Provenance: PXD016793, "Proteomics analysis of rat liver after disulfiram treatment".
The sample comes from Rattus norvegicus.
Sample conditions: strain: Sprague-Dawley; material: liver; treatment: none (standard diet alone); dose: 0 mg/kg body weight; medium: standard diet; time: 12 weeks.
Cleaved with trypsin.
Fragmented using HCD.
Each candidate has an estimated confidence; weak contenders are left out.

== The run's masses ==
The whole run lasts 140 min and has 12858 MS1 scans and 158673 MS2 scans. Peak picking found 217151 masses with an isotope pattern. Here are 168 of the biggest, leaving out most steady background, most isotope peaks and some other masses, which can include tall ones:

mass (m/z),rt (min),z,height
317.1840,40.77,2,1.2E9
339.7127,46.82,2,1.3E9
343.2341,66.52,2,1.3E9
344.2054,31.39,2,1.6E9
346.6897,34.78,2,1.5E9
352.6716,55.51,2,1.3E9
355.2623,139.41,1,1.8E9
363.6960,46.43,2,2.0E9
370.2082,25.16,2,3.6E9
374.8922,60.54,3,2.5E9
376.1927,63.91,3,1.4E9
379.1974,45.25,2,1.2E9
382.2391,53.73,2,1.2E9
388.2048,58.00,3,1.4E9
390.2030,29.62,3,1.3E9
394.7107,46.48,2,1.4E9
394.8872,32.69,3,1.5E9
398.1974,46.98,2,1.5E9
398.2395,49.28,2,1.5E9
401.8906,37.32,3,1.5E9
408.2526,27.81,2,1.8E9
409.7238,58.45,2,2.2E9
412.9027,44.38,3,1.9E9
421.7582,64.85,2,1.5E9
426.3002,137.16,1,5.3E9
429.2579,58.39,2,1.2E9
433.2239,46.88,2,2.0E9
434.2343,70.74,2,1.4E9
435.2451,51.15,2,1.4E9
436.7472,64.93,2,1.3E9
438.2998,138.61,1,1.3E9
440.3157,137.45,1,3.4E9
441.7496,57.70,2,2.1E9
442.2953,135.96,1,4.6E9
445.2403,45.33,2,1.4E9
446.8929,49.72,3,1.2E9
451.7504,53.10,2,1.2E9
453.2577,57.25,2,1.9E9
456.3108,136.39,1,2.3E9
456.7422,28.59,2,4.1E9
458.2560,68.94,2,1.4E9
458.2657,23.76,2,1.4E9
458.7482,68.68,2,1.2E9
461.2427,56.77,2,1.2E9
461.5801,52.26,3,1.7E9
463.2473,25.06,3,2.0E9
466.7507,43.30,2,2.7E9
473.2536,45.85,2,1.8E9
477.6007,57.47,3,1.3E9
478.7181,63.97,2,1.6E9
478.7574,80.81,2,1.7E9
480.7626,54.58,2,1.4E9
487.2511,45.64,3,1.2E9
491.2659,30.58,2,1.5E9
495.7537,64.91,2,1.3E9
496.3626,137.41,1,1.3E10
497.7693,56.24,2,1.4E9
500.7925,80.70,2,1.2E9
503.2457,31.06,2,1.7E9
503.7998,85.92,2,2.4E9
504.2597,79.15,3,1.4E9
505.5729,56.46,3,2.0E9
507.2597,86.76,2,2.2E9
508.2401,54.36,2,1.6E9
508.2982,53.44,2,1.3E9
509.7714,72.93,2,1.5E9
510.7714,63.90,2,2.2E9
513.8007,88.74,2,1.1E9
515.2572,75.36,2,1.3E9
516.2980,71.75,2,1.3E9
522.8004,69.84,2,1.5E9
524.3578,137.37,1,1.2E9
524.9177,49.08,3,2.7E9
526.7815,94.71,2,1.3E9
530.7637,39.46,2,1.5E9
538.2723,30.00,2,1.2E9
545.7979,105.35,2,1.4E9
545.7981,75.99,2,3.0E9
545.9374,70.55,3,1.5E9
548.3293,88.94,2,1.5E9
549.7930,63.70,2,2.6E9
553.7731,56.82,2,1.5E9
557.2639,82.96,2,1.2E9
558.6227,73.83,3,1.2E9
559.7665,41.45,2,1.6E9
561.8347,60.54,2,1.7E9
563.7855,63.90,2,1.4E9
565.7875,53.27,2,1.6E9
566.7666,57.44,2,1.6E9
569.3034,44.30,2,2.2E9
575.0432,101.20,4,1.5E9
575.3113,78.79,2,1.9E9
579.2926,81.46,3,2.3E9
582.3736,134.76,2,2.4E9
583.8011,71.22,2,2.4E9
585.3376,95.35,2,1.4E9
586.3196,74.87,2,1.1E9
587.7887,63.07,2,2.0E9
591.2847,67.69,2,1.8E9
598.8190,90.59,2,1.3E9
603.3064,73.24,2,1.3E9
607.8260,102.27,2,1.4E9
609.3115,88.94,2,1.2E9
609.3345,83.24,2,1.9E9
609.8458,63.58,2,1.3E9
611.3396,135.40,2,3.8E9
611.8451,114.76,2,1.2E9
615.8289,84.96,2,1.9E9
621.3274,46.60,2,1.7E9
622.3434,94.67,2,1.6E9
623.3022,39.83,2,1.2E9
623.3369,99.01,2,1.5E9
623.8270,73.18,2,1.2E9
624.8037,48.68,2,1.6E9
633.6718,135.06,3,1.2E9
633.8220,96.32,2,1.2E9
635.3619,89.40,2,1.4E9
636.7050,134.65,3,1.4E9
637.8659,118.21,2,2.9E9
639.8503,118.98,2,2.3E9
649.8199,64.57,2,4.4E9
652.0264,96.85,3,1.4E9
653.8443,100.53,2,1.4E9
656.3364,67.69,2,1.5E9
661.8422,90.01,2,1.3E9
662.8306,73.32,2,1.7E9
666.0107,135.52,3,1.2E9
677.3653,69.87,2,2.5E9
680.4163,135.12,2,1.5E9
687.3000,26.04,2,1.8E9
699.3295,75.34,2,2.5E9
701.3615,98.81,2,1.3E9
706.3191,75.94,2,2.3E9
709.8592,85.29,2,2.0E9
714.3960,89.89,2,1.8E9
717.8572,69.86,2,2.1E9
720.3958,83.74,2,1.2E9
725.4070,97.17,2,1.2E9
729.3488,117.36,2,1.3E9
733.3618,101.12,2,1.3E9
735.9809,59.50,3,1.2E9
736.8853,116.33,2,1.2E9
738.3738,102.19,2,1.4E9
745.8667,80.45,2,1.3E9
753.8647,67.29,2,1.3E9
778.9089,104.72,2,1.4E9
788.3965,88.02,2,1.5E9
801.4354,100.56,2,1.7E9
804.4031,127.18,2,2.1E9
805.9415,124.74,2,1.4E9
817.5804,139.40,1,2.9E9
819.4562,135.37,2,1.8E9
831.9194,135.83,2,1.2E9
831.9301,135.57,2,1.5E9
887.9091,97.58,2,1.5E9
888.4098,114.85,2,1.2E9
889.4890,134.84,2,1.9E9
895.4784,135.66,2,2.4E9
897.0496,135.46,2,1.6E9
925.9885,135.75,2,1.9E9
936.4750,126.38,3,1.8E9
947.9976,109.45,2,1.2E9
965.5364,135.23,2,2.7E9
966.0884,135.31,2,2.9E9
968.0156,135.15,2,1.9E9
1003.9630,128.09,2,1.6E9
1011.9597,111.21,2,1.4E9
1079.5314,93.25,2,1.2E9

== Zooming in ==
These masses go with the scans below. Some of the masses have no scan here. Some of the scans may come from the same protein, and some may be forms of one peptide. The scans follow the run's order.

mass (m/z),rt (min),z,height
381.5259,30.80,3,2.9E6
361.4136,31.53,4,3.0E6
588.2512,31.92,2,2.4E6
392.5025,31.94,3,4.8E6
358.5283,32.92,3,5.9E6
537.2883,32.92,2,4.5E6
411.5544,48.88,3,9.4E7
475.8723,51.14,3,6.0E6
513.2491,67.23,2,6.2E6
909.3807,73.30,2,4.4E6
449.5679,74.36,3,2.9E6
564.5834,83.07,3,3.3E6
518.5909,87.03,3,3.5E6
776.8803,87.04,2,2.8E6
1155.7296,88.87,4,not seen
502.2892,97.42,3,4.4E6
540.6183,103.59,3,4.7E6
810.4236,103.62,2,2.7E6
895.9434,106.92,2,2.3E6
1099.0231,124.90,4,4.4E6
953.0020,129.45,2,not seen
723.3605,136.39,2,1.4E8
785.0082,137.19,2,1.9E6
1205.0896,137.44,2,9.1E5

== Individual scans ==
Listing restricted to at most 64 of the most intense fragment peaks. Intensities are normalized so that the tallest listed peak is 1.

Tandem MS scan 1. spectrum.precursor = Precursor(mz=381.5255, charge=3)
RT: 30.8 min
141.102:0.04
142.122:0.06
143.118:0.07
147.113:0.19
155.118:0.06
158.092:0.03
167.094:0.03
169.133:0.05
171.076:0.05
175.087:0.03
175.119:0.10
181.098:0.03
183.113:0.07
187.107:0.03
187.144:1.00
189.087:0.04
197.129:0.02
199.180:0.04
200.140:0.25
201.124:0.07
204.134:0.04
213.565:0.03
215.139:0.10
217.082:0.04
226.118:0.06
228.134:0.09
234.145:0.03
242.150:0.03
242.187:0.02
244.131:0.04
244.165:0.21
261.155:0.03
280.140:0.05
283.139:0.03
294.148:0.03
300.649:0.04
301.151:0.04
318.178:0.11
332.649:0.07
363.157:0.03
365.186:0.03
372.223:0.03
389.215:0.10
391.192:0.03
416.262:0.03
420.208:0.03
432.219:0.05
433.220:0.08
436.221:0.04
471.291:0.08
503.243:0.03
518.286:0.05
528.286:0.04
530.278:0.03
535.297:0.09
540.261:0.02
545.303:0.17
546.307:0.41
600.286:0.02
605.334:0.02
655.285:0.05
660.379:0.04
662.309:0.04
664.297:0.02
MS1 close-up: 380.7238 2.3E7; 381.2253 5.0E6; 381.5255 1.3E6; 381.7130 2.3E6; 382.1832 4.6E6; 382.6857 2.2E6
Peak assignments: 147.113 y1 +K, 261.155 y2 +N, 318.178 y3 +G, 389.215 y4 +A, 432.219 y8++, 280.140 b3 +AAH, 540.261 b5 +LM(ox), 655.285 b6 +D, 244.131 y2-NH3, 301.151 y3-NH3
Leading candidate: AAHLM(ox)DVAGNK [probable, 90%]
From: Acyl-CoA dehydrogenase family, member 10 (Acad10, A0ABZ3NNP8)

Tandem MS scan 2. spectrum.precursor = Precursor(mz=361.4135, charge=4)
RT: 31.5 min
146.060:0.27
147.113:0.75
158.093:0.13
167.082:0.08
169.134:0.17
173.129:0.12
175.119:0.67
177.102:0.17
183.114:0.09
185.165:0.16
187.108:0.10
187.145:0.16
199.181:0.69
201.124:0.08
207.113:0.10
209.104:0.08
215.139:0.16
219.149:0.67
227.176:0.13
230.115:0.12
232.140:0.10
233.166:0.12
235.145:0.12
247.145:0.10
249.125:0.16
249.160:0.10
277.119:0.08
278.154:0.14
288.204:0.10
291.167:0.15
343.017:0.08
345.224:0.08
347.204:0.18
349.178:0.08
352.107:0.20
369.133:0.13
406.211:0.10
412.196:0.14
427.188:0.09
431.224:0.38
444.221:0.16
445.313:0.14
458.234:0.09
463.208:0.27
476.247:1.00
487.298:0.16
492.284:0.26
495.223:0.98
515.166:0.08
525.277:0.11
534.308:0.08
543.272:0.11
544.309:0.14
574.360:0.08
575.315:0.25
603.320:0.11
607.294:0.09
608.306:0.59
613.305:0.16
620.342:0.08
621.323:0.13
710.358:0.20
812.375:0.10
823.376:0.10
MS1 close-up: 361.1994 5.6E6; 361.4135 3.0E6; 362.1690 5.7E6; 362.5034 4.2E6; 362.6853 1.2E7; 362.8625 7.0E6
Peak assignments: 147.113 y1 +K, 406.211 y3 +C(cam)V, 543.272 y4 +H, 349.178 y6++ +GP, 812.375 y7 +D, 369.133 b3 +C(cam)AH
Leading candidate: C(cam)AHYVDGPHC(cam)VK [probable, 90%]
From: Receptor protein-tyrosine kinase (Egfr, A0ABK0LZB0)

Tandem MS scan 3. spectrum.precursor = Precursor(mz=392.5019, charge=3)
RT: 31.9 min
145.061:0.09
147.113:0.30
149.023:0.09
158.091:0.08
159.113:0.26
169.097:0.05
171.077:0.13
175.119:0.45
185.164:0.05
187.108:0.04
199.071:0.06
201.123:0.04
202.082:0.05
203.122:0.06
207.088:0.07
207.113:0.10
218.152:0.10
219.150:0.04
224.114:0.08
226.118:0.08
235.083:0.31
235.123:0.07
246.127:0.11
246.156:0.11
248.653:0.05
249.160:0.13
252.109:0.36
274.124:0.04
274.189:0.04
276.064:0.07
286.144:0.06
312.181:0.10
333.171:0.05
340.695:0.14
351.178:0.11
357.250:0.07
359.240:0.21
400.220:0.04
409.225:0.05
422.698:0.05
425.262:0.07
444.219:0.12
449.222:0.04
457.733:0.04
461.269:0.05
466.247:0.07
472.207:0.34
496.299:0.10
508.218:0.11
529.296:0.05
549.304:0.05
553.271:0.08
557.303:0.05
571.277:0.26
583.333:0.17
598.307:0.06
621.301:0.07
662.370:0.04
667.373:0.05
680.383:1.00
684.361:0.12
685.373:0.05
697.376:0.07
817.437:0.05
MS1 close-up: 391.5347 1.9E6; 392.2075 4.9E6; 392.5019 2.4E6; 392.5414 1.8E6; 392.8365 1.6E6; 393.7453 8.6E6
Peak assignments: 175.119 y1 +R, 312.181 y2 +H, 472.207 y3 +C(cam), 571.277 y4 +V, 286.144 y4++, 684.361 y5 +L, 422.698 y6++ +C(cam), 158.091 y1-NH3, 199.071 b2-H2O
Leading candidate: ESDC(cam)LVC(cam)HR [secure, 99%]
From: Receptor protein-tyrosine kinase (Egfr, A0ABK0LZB0)

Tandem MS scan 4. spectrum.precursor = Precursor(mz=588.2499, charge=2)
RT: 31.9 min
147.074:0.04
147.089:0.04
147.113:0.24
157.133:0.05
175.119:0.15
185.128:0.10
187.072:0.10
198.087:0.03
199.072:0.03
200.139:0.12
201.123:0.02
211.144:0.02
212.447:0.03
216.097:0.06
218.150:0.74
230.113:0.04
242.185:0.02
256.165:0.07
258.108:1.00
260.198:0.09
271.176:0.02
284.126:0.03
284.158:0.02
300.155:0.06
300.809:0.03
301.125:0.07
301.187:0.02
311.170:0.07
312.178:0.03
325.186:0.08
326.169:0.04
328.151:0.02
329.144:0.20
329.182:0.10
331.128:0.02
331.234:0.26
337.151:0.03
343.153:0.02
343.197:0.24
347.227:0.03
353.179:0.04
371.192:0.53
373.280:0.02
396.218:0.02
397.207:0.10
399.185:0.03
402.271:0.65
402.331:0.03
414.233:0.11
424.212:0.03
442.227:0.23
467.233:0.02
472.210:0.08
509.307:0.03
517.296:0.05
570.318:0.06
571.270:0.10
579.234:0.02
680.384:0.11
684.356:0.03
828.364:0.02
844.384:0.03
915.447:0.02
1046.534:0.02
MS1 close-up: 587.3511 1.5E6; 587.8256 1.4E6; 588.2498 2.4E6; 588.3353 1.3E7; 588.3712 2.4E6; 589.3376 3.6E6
The same neutral mass as scan 3, at another charge and at about the same time. Shared peaks include that scan's y1, y2, y3, y4 and y5.
Peak assignments: 175.119 y1 +R, 312.178 y2 +H, 472.210 y3 +C(cam), 571.270 y4 +V, 684.356 y5 +L, 844.384 y6 +C(cam), 199.072 b2-H2O, 579.234 prec-H2O++
Leading candidate: ESDC(cam)LVC(cam)HR [probable, 90%]
From: Receptor protein-tyrosine kinase (Egfr, A0ABK0LZB0)

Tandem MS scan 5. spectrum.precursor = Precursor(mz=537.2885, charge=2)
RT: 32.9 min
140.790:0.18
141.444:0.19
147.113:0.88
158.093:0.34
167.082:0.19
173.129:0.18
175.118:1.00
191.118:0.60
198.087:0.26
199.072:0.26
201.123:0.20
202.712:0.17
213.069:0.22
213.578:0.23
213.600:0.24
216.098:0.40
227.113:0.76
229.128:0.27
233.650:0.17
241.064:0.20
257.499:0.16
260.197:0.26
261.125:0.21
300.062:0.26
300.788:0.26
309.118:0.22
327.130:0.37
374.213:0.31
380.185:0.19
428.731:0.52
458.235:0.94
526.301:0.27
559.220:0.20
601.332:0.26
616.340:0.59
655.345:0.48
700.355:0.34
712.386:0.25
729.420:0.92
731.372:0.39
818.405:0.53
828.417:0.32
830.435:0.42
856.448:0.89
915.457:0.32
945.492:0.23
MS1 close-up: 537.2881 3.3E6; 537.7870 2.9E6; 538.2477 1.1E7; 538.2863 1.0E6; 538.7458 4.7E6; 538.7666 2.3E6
Peak assignments: 175.118 y1 +R, 374.213 y3 +QA, 616.340 y5 +IE, 731.372 y6 +D, 830.435 y7 +V, 458.235 b4, 700.355 b6 +IE, 828.417 b7 +Q, 158.093 y1-NH3, 229.128 y2-NH3, 227.113 b2-NH3
Leading candidate: SRVDIEQAR [secure, 99%]
From: Acyl-CoA dehydrogenase family, member 10 (Acad10, A0ABZ3NNP8)

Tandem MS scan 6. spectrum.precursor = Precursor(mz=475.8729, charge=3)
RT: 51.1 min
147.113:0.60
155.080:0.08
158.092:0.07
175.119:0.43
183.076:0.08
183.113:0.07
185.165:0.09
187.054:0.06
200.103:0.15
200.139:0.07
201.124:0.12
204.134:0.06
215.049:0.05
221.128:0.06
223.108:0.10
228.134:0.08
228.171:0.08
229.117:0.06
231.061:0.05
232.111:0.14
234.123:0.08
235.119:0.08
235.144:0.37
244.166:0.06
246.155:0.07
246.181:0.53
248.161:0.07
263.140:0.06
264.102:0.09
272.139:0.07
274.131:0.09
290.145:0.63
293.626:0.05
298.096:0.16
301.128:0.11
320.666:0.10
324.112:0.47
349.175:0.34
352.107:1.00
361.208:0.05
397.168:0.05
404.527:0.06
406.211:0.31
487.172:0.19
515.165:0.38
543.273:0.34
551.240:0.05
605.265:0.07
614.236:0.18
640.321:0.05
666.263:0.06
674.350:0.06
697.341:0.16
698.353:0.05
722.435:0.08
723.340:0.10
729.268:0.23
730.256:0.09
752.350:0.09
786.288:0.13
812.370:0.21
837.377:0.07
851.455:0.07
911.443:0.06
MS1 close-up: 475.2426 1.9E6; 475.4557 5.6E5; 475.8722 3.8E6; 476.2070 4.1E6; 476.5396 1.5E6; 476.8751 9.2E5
Compared with scan 2, the neutral mass is about 17.03 Da lighter. The peaks in common include that scan's y1, y3, y4, y6++ and y7. Shifted by that mass: that scan's b3 to 352.107.
Peak assignments: 147.113 y1 +K, 246.181 y2 +V, 406.211 y3 +C(cam), 543.273 y4 +H, 272.139 y4++, 640.321 y5 +P, 320.666 y5++, 697.341 y6 +G, 349.175 y6++, 812.370 y7 +D, 911.443 y8 +V, 404.527 y10+++ +HY, 215.049 b2 +C(pyrocam)A, 352.107 b3 +H, 515.165 b4 +Y, 614.236 b5 +V, 729.268 b6 +D, 786.288 b7 +G, 228.171 y2-H2O, 187.054 a2, 324.112 a3, 487.172 a4, 155.080 internal GP, 235.119 internal PH, 235.144 internal YV-CO, 263.140 internal YV, 298.096 internal HC(cam), 301.128 internal HY
Leading candidate: C(pyrocam)AHYVDGPHC(cam)VK [favoured, 75%]
From: Receptor protein-tyrosine kinase (Egfr, A0ABK0LZB0), if the peptide is right

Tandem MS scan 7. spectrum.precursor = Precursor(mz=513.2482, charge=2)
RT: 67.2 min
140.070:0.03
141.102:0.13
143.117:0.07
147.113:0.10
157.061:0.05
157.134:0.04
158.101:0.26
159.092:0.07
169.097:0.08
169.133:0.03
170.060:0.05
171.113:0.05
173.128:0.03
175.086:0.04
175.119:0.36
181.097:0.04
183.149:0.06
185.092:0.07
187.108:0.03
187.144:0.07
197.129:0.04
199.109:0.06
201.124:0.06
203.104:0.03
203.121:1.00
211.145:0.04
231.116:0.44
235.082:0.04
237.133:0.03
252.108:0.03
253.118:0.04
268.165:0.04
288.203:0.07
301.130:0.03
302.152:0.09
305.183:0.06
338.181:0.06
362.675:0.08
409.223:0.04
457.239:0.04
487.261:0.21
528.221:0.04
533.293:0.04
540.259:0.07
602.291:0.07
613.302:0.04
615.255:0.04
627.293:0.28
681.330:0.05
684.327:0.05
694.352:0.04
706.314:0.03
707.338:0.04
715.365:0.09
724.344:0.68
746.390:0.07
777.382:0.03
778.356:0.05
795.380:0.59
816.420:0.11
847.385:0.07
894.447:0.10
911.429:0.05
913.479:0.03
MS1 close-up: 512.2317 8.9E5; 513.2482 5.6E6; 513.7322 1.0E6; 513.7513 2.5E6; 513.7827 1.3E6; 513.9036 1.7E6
Peak assignments: 175.119 y1 +R, 338.181 y2 +Y, 409.223 y3 +A, 540.259 y4 +M, 627.293 y5 +S, 724.344 y6 +P, 362.675 y6++, 795.380 y7 +A, 894.447 y8 +V, 231.116 b2 +MV, 302.152 b3 +A, 778.356 y7-NH3, 203.121 a2, 141.102 internal AP-CO, 143.117 internal VA-CO, 169.097 internal AP, 171.113 internal VA, 185.092 internal PS, 268.165 internal VAP
Leading candidate: MVAPSMAYR [secure, 99%]
From: Acyl-CoA dehydrogenase family, member 10 (Acad10, A0ABZ3NNP8)

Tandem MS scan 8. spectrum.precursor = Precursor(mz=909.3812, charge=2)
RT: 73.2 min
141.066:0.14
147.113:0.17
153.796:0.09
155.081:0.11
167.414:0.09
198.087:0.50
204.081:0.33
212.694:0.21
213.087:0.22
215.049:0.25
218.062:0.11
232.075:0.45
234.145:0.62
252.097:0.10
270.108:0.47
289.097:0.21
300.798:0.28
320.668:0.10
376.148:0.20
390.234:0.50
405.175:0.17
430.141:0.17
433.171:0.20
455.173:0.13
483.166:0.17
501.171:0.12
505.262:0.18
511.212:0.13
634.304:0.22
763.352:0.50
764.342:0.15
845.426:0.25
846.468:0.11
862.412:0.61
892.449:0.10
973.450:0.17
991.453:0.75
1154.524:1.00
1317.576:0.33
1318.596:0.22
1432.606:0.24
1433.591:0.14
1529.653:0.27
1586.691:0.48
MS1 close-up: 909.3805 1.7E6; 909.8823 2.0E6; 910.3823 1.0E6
Peak assignments: 147.113 y1 +K, 234.145 y2 +S, 390.234 y4 +GV, 505.262 y5 +D, 634.304 y6 +E, 763.352 y7 +E, 862.412 y8 +V, 991.453 y9 +E, 1154.524 y10 +Y, 1317.576 y11 +Y, 1432.606 y12 +D, 1529.653 y13 +P, 1586.691 y14 +G, 232.075 b2 +AC(cam), 289.097 b3 +G, 501.171 b5 +PD, 973.450 y9-H2O, 483.166 b5-H2O, 204.081 a2, 155.081 internal GP, 213.087 internal PD, 270.108 internal GPD, 376.148 internal PDY, 430.141 internal C(cam)GPD, 433.171 internal GPDY
Leading candidate: AC(cam)GPDYYEVEEDGVSK [secure, 99%]
From: Receptor protein-tyrosine kinase (Egfr, A0ABK0LZB0)

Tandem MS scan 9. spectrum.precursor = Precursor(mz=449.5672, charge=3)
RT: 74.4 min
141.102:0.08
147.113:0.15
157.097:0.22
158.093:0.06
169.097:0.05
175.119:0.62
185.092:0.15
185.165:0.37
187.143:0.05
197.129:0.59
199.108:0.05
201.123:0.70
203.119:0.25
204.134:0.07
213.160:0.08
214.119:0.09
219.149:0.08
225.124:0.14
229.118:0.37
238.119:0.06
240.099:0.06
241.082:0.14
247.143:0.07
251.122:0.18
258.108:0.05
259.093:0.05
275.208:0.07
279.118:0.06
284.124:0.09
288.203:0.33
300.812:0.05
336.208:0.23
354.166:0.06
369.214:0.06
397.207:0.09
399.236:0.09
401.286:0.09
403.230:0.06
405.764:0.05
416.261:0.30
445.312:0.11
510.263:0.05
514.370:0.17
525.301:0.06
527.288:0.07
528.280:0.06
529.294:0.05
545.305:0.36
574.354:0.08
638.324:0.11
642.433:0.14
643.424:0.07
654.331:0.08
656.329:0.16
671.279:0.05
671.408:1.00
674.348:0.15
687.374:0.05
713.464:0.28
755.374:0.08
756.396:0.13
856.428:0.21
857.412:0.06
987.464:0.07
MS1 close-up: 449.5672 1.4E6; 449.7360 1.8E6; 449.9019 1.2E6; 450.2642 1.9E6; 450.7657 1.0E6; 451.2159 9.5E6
Peak assignments: 175.119 y1 +R, 403.230 y3 +ID, 654.331 y5 +NH, 755.374 y6 +T, 856.428 y7 +T, 987.464 y8 +M, 213.160 b2 +IV, 158.093 y1-NH3, 185.165 a2
Leading candidate: IVFMTTNHIDR [secure, 99%]
From: Mitochondrial chaperone BCS1 (Bcs1l, A6JVV4)

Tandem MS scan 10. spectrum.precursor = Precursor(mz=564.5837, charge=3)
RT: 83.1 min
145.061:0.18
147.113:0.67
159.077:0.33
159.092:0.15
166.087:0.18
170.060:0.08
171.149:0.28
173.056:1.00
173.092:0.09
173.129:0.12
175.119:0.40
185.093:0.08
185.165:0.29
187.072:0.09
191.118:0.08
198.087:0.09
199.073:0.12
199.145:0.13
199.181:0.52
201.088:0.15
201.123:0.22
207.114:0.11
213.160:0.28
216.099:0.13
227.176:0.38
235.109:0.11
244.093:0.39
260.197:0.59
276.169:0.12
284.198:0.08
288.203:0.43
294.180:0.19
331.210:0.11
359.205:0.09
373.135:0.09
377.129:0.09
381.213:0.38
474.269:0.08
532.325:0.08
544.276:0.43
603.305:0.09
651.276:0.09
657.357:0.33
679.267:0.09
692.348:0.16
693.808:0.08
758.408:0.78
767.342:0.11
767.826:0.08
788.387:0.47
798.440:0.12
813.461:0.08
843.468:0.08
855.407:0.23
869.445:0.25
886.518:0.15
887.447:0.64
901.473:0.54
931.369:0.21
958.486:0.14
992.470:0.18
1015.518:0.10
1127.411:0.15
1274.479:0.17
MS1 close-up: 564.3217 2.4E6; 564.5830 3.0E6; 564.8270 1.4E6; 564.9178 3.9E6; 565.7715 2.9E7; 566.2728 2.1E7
Peak assignments: 147.113 y1 +K, 260.197 y2 +I, 692.348 y6, 855.407 y7 +Y, 992.470 y8 +H, 693.808 y11++ +SC(cam)F, 767.342 y12++ +F, 159.077 b2 +SA
Leading candidate: SAFSC(cam)FHYSTEDIK [secure, 99%]
From: Mitochondrial intermembrane space import and assembly protein 40 (Chchd4, Q5BJN5)

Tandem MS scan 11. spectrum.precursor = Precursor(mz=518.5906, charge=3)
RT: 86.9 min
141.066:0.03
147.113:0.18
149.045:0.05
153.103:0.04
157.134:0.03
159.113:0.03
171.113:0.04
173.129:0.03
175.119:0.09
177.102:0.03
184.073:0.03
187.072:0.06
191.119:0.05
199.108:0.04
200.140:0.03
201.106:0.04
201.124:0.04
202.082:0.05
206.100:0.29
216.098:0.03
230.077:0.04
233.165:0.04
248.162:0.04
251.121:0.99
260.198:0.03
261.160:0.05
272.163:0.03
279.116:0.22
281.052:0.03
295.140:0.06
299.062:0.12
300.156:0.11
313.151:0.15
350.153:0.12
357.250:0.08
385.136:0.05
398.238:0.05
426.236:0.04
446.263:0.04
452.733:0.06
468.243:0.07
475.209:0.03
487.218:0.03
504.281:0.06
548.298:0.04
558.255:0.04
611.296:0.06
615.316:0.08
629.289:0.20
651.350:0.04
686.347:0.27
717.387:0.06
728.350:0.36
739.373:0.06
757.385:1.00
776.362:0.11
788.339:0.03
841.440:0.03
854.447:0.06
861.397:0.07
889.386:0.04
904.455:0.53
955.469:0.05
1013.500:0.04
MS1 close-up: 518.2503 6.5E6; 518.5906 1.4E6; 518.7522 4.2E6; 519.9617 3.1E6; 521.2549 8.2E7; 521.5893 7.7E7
Peak assignments: 175.119 y1 +R, 504.281 y4 +ESL, 717.387 y6 +NV, 854.447 y7 +H, 548.298 y10++ +GAI, 230.077 b2 +ND, 202.082 a2
Leading candidate: NDPMGAIHNVESLR via the M+1 peak [favoured, 70%]
From: Mitochondrial chaperone BCS1 (Bcs1l, A6JVV4), if the peptide is right

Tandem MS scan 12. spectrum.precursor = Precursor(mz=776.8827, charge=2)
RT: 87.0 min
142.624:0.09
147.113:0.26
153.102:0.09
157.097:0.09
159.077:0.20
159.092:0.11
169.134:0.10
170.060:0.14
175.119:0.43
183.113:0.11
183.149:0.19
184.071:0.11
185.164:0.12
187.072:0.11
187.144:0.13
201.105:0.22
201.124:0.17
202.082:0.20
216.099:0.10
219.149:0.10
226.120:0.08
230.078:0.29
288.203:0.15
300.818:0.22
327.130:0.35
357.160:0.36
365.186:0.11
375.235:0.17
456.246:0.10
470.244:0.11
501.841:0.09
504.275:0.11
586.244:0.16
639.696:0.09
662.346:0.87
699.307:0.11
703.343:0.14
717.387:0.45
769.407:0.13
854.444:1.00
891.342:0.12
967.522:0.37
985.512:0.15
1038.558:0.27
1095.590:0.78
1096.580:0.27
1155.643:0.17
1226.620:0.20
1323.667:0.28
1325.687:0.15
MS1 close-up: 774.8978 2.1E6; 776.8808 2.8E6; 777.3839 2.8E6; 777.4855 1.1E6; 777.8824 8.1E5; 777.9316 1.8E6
Peak assignments: 175.119 y1 +R, 288.203 y2 +L, 375.235 y3 +S, 504.275 y4 +E, 717.387 y6 +NV, 854.444 y7 +H, 967.522 y8 +I, 1038.558 y9 +A, 1095.590 y10 +G, 1226.620 y11 +M, 1323.667 y12 +P, 662.346 y12++, 230.078 b2 +ND, 327.130 b3 +P, 699.307 b7, 202.082 a2, 183.113 internal SL-H2O, 201.124 internal SL, 357.160 internal PMGA, 470.244 internal PMGAI
Leading candidate: NDPMGAIHNVESLR [secure, 99%]
From: Mitochondrial chaperone BCS1 (Bcs1l, A6JVV4)

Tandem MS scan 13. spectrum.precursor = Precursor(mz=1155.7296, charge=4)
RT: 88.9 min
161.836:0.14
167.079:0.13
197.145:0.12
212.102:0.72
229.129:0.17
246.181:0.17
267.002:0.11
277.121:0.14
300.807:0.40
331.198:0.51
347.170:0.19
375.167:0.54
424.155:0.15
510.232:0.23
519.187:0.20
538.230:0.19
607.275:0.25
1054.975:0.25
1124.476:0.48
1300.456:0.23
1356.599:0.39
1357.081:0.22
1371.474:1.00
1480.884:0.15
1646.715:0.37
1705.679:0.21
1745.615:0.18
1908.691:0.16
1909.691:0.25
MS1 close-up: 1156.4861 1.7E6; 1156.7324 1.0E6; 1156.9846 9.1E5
Peak assignments: none
Leading candidate: not identified

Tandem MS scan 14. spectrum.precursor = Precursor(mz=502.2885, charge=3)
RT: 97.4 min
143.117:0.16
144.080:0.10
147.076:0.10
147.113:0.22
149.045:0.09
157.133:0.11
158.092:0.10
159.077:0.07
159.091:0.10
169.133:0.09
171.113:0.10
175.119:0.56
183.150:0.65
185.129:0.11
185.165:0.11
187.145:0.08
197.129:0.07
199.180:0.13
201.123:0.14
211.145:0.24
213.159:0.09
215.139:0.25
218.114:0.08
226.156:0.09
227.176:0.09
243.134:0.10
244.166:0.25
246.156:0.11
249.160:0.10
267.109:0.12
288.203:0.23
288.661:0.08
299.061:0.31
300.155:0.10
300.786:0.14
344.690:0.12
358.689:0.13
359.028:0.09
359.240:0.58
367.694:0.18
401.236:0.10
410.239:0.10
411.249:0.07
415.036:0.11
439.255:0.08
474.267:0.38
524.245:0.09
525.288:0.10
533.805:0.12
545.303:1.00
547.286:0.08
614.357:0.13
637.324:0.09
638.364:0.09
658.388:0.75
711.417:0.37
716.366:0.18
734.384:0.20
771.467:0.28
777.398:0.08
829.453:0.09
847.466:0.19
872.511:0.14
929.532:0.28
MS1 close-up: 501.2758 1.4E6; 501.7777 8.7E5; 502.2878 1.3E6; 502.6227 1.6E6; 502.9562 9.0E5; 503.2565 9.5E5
Peak assignments: 175.119 y1 +R, 246.156 y2 +A, 359.240 y3 +I, 474.267 y4 +D, 545.303 y5 +A, 658.388 y6 +L, 771.467 y7 +I, 872.511 y8 +T, 929.532 y9 +G, 533.805 y10++ +H, 211.145 b2 +PL, 439.255 b4 +VE, 288.661 b5++ +H, 734.384 b7 +GT, 367.694 b7++, 847.466 b8 +I, 158.092 y1-NH3, 525.288 y10-NH3++, 716.366 b7-H2O, 358.689 b7-H2O++, 829.453 b8-H2O, 183.150 a2, 157.133 internal LA-CO, 159.077 internal GT, 185.129 internal LA, 185.165 internal LV-CO, 187.145 internal TI-CO, 197.129 internal TI-H2O, 199.180 internal IL-CO, 213.159 internal LV, 215.139 internal TI, 227.176 internal IL, 267.109 internal EH, 300.155 internal LAD
Leading candidate: PLVEHGTILADIAR [secure, 99%]
From: Acyl-CoA dehydrogenase family, member 10 (Acad10, A0ABZ3NNP8)

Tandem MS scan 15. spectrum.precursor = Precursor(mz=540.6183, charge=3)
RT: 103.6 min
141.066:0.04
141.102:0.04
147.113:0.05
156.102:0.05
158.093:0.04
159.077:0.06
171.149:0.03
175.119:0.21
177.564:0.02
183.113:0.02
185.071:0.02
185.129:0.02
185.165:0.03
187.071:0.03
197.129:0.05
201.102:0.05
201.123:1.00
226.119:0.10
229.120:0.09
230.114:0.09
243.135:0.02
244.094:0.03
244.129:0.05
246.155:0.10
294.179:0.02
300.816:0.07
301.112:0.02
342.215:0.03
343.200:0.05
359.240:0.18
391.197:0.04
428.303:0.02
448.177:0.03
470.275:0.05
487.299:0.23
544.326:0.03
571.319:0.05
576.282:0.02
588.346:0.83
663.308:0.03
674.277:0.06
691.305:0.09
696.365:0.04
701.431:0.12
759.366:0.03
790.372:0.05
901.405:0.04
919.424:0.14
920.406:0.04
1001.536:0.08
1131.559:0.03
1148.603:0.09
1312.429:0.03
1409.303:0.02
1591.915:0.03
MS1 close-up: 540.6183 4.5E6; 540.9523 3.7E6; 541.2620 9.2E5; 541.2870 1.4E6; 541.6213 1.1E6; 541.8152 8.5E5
Peak assignments: 175.119 y1 +R, 246.155 y2 +A, 359.240 y3 +L, 487.299 y4 +Q, 588.346 y5 +T, 701.431 y6 +I, 1001.536 y9 +GNE, 1148.603 y10 +F, 696.365 y12++ +DK, 229.120 b2 +DI, 790.372 b7, 919.424 b8 +E, 158.093 y1-NH3, 342.215 y3-NH3, 470.275 y4-NH3, 571.319 y5-NH3, 901.405 b8-H2O, 201.123 a2, 185.129 internal LA, 230.114 internal TQ, 243.135 internal EI, 244.094 internal NE, 244.129 internal DK, 301.112 internal GNE, 343.200 internal ITQ, 391.197 internal DKF
Leading candidate: DIDKFGNEITQLAR [secure, 99%]
From: Nuclear protein localization protein 4 homolog (Nploc4, Q9ES54)

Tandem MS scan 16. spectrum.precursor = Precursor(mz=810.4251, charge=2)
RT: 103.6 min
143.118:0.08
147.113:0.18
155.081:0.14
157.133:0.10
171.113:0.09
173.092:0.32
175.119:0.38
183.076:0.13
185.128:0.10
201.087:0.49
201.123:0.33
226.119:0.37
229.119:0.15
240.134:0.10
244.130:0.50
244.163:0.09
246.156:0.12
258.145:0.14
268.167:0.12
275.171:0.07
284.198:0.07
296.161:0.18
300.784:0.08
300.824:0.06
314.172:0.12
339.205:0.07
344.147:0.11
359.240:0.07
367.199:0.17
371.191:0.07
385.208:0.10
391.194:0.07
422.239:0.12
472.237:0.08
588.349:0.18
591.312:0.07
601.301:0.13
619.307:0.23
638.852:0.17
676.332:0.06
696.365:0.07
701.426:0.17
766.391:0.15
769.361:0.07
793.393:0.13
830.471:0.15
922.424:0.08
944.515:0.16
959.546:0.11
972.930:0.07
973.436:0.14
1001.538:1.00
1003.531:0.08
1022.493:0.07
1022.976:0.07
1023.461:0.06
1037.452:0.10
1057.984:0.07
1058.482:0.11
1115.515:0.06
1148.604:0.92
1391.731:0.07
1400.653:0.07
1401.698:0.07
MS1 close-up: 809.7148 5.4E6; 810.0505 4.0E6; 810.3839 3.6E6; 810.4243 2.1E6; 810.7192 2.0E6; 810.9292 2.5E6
Same neutral mass as scan 15, in a different charge state and at about the same time. The peaks in common include that scan's y1, y2, y3, y5, y6, y9, y10 and y12++.
Peak assignments: 175.119 y1 +R, 246.156 y2 +A, 359.240 y3 +L, 588.349 y5 +TQ, 701.426 y6 +I, 830.471 y7 +E, 944.515 y8 +N, 1001.538 y9 +G, 1148.604 y10 +F, 638.852 y11++ +K, 1391.731 y12 +D, 696.365 y12++, 229.119 b2 +DI, 344.147 b3 +D, 472.237 b4 +K, 619.307 b5 +F, 676.332 b6 +G, 601.301 b5-H2O, 201.123 a2, 591.312 a5, 157.133 internal LA-CO, 185.128 internal LA, 244.130 internal DK
Leading candidate: DIDKFGNEITQLAR [secure, 99%]
From: Nuclear protein localization protein 4 homolog (Nploc4, Q9ES54)

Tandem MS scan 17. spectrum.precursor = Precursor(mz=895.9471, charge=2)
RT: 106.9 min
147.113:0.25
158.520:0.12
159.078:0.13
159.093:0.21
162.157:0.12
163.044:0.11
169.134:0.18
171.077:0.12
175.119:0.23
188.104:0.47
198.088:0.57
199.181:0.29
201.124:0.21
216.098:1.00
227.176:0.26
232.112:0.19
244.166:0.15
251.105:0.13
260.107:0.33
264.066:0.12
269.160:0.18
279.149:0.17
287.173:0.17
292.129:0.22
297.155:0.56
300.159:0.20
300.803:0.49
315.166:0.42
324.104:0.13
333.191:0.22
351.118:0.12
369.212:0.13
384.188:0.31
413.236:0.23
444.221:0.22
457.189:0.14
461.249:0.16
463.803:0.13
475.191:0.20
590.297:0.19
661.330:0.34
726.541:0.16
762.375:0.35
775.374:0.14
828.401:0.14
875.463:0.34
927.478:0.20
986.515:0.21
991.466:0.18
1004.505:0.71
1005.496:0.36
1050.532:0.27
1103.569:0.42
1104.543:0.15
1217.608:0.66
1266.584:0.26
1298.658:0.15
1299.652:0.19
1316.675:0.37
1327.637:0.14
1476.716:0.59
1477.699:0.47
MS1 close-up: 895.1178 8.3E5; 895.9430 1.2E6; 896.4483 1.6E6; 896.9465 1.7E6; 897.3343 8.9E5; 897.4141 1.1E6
Peak assignments: 147.113 y1 +K, 333.191 y2 +W, 461.249 y3 +Q, 590.297 y4 +E, 661.330 y5 +A, 762.375 y6 +T, 875.463 y7 +L, 1004.505 y8 +E, 1103.569 y9 +V, 1217.608 y10 +N, 1316.675 y11 +V, 1476.716 y12 +C(cam), 216.098 b2 +NT, 315.166 b3 +V, 475.191 b4 +C(cam), 444.221 y3-NH3, 1298.658 y11-H2O, 1299.652 y11-NH3, 198.088 b2-H2O, 297.155 b3-H2O, 457.189 b4-H2O, 188.104 a2, 287.173 a3, 201.124 internal TV, 232.112 internal VC(cam)-CO, 260.107 internal VC(cam), 159.093 immonium W
Leading candidate: NTVC(cam)VNVELTAEQWK [probable, 90%]
From: Kinesin-1 heavy chain (Kif5b, Q2PQA9)

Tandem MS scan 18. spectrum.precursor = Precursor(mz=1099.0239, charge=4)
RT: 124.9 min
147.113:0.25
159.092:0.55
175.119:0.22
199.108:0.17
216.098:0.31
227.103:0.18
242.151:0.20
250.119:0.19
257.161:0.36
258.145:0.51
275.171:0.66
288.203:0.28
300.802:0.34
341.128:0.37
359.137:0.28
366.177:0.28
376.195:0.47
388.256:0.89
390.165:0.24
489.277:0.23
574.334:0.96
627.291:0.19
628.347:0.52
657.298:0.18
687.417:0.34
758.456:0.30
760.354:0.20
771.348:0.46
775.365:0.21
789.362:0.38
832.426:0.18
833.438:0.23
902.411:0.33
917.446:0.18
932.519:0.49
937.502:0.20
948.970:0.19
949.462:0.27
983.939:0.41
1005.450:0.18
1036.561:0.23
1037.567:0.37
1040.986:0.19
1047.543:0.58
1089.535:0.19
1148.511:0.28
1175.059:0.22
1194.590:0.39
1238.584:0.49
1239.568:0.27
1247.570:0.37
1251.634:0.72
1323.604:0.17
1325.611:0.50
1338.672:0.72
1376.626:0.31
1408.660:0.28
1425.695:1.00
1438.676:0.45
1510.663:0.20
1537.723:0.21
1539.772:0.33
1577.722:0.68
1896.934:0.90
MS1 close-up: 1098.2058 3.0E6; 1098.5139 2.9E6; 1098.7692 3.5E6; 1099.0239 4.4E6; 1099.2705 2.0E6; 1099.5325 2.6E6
Peak assignments: 147.113 y1 +K, 275.171 y2 +Q, 388.256 y3 +I, 574.334 y4 +W, 687.417 y5 +L, 758.456 y6 +A, 932.519 y8 +SS, 1047.543 y9 +D, 1251.634 y11 +GF, 1338.672 y12 +S, 1425.695 y13 +S, 1896.934 y17, 948.970 y17++, 366.177 b3 +DLH, 657.298 b5 +YQ, 771.348 b6 +N, 1005.450 b8 +PH, 1376.626 b12, 1577.722 b14 +SN, 789.362 b14++, 902.411 b16++ +PE, 983.939 b17++ +Y, 1247.570 b22++, 257.161 y2-H2O, 258.145 y2-NH3, 1408.660 y13-NH3, 199.108 internal PT, 216.098 internal NT, 227.103 internal PE, 242.151 internal IQ, 341.128 internal PTC(cam)-H2O, 359.137 internal PTC(cam), 390.165 internal PEY, 159.092 immonium W
Leading candidate: DLHYQNPHSNAVSNPEYLNTAQPTC(cam)LSSGFDSSALWIQK via the M+3 peak [probable, 95%]
From: Receptor protein-tyrosine kinase (Egfr, A0ABK0LZB0)

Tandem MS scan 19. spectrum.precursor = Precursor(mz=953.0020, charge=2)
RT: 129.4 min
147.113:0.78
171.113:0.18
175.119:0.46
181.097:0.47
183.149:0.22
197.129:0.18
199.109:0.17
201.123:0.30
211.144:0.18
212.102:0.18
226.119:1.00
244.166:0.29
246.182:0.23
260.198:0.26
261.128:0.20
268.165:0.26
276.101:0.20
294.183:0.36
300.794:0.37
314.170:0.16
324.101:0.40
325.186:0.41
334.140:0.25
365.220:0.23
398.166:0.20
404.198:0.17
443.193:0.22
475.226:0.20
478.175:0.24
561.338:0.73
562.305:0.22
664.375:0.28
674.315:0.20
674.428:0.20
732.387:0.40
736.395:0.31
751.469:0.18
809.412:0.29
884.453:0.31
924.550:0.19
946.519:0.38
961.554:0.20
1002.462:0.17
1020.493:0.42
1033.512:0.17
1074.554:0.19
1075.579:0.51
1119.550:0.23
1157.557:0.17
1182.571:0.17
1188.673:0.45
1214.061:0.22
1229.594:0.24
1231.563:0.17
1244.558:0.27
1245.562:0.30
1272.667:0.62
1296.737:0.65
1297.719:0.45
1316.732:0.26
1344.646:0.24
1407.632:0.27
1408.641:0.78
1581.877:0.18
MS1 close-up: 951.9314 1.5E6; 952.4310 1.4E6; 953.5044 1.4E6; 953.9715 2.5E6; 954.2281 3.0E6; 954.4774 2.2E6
Peak assignments: 147.113 y1 +K, 294.183 y2 +F, 365.220 y3 +A, 561.338 y5 +PV, 674.428 y6 +L, 924.550 y8 +HI, 1296.737 y12, 1581.877 y15 +TAI, 324.101 b2 +YC(cam), 1231.563 b11, 1344.646 b12 +L, 478.175 b4-H2O, 268.165 internal PVA
Leading candidate: YC(cam)TAISGDLHILPVAFK [secure, 99%]
From: Receptor protein-tyrosine kinase (Egfr, A0ABK0LZB0)

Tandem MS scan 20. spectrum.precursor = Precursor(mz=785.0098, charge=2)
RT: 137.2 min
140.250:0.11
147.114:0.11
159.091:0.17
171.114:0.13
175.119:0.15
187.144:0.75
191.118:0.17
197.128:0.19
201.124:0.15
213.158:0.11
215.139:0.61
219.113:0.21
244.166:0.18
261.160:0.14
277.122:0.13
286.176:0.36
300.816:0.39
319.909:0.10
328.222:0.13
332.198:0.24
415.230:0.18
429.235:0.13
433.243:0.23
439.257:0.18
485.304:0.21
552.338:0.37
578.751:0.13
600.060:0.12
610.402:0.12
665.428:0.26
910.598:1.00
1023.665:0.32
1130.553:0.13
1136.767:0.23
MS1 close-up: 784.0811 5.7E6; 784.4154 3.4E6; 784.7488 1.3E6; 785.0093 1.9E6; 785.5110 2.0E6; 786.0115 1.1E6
Peak assignments: 147.114 y1 +K, 910.598 y8, 1136.767 y10 +LI, 215.139 b2 +TL, 286.176 b3 +A, 433.243 b4 +F, 197.128 b2-H2O, 415.230 b4-H2O, 187.144 a2, 191.118 internal AF-CO, 213.158 internal VI, 219.113 internal AF, 261.160 internal FL, 332.198 internal LAF, 439.257 internal PVIE, 552.338 internal PVIEL, 665.428 internal PVIELI
Leading candidate: TLAFLIPVIELIVK [probable, 90%]
From: ATP-dependent RNA helicase (Ddx18, Q5XHY0)

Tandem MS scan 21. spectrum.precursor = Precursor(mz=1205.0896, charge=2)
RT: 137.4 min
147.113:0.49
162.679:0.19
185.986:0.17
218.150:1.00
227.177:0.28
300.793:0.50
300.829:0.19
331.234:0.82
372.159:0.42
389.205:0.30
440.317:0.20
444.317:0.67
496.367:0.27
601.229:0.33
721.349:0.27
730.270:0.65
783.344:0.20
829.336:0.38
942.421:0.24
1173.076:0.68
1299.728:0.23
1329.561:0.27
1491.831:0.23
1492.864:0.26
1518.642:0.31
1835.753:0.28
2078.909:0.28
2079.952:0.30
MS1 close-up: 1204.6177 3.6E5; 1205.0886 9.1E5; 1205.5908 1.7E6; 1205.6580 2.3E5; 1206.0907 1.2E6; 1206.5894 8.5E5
Peak assignments: none
Leading candidate: unidentified

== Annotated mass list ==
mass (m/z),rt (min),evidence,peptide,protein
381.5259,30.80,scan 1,AAHLM(ox)DVAGNK,Acad10
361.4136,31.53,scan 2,C(cam)AHYVDGPHC(cam)VK,Egfr
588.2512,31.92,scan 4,ESDC(cam)LVC(cam)HR,Egfr
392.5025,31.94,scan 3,ESDC(cam)LVC(cam)HR,Egfr
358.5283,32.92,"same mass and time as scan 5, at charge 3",SRVDIEQAR,Acad10
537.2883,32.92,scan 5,SRVDIEQAR,Acad10
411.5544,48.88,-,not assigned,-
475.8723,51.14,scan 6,C(pyrocam)AHYVDGPHC(cam)VK (uncertain),"Egfr, if the peptide is right"
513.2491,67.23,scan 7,MVAPSMAYR,Acad10
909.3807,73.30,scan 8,AC(cam)GPDYYEVEEDGVSK,Egfr
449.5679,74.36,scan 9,IVFMTTNHIDR,Bcs1l
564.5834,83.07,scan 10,SAFSC(cam)FHYSTEDIK,Chchd4
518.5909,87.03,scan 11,NDPMGAIHNVESLR via the M+1 peak (uncertain),"Bcs1l, if the peptide is right"
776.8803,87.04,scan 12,NDPMGAIHNVESLR,Bcs1l
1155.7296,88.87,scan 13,not assigned,-
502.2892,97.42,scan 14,PLVEHGTILADIAR,Acad10
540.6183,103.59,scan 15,DIDKFGNEITQLAR,Nploc4
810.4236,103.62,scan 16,DIDKFGNEITQLAR,Nploc4
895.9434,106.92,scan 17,NTVC(cam)VNVELTAEQWK,Kif5b
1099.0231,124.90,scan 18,DLHYQNPHSNAVSNPEYLNTAQPTC(cam)LSSGFDSSALWIQK via the M+3 peak,Egfr
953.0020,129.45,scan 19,YC(cam)TAISGDLHILPVAFK,Egfr
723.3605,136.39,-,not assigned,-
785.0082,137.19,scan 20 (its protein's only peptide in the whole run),TLAFLIPVIELIVK,Ddx18 (rests on one peptide)
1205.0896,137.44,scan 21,not assigned,-

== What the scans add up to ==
- Scans 1, 5, 7 and 14: 4 peptides of Acyl-CoA dehydrogenase family, member 10 (Acad10, A0ABZ3NNP8). These scans cover residues 949-971, 977-987 and 998-1006 of its 1100 residues.
- Scans 2, 3, 4, 8, 18 and 19: 5 peptides of Receptor protein-tyrosine kinase (Egfr, A0ABK0LZB0). These scans cover residues 250-258, 315-330, 366-382, 587-598 and 1126-1164 of its 1214 residues. Scan 6 may belong here too.
- Scans 9 and 12: 2 peptides of Mitochondrial chaperone BCS1 (Bcs1l, A6JVV4). These scans cover residues 326-336 and 405-418 of its 418 residues. Scan 11 may belong here too.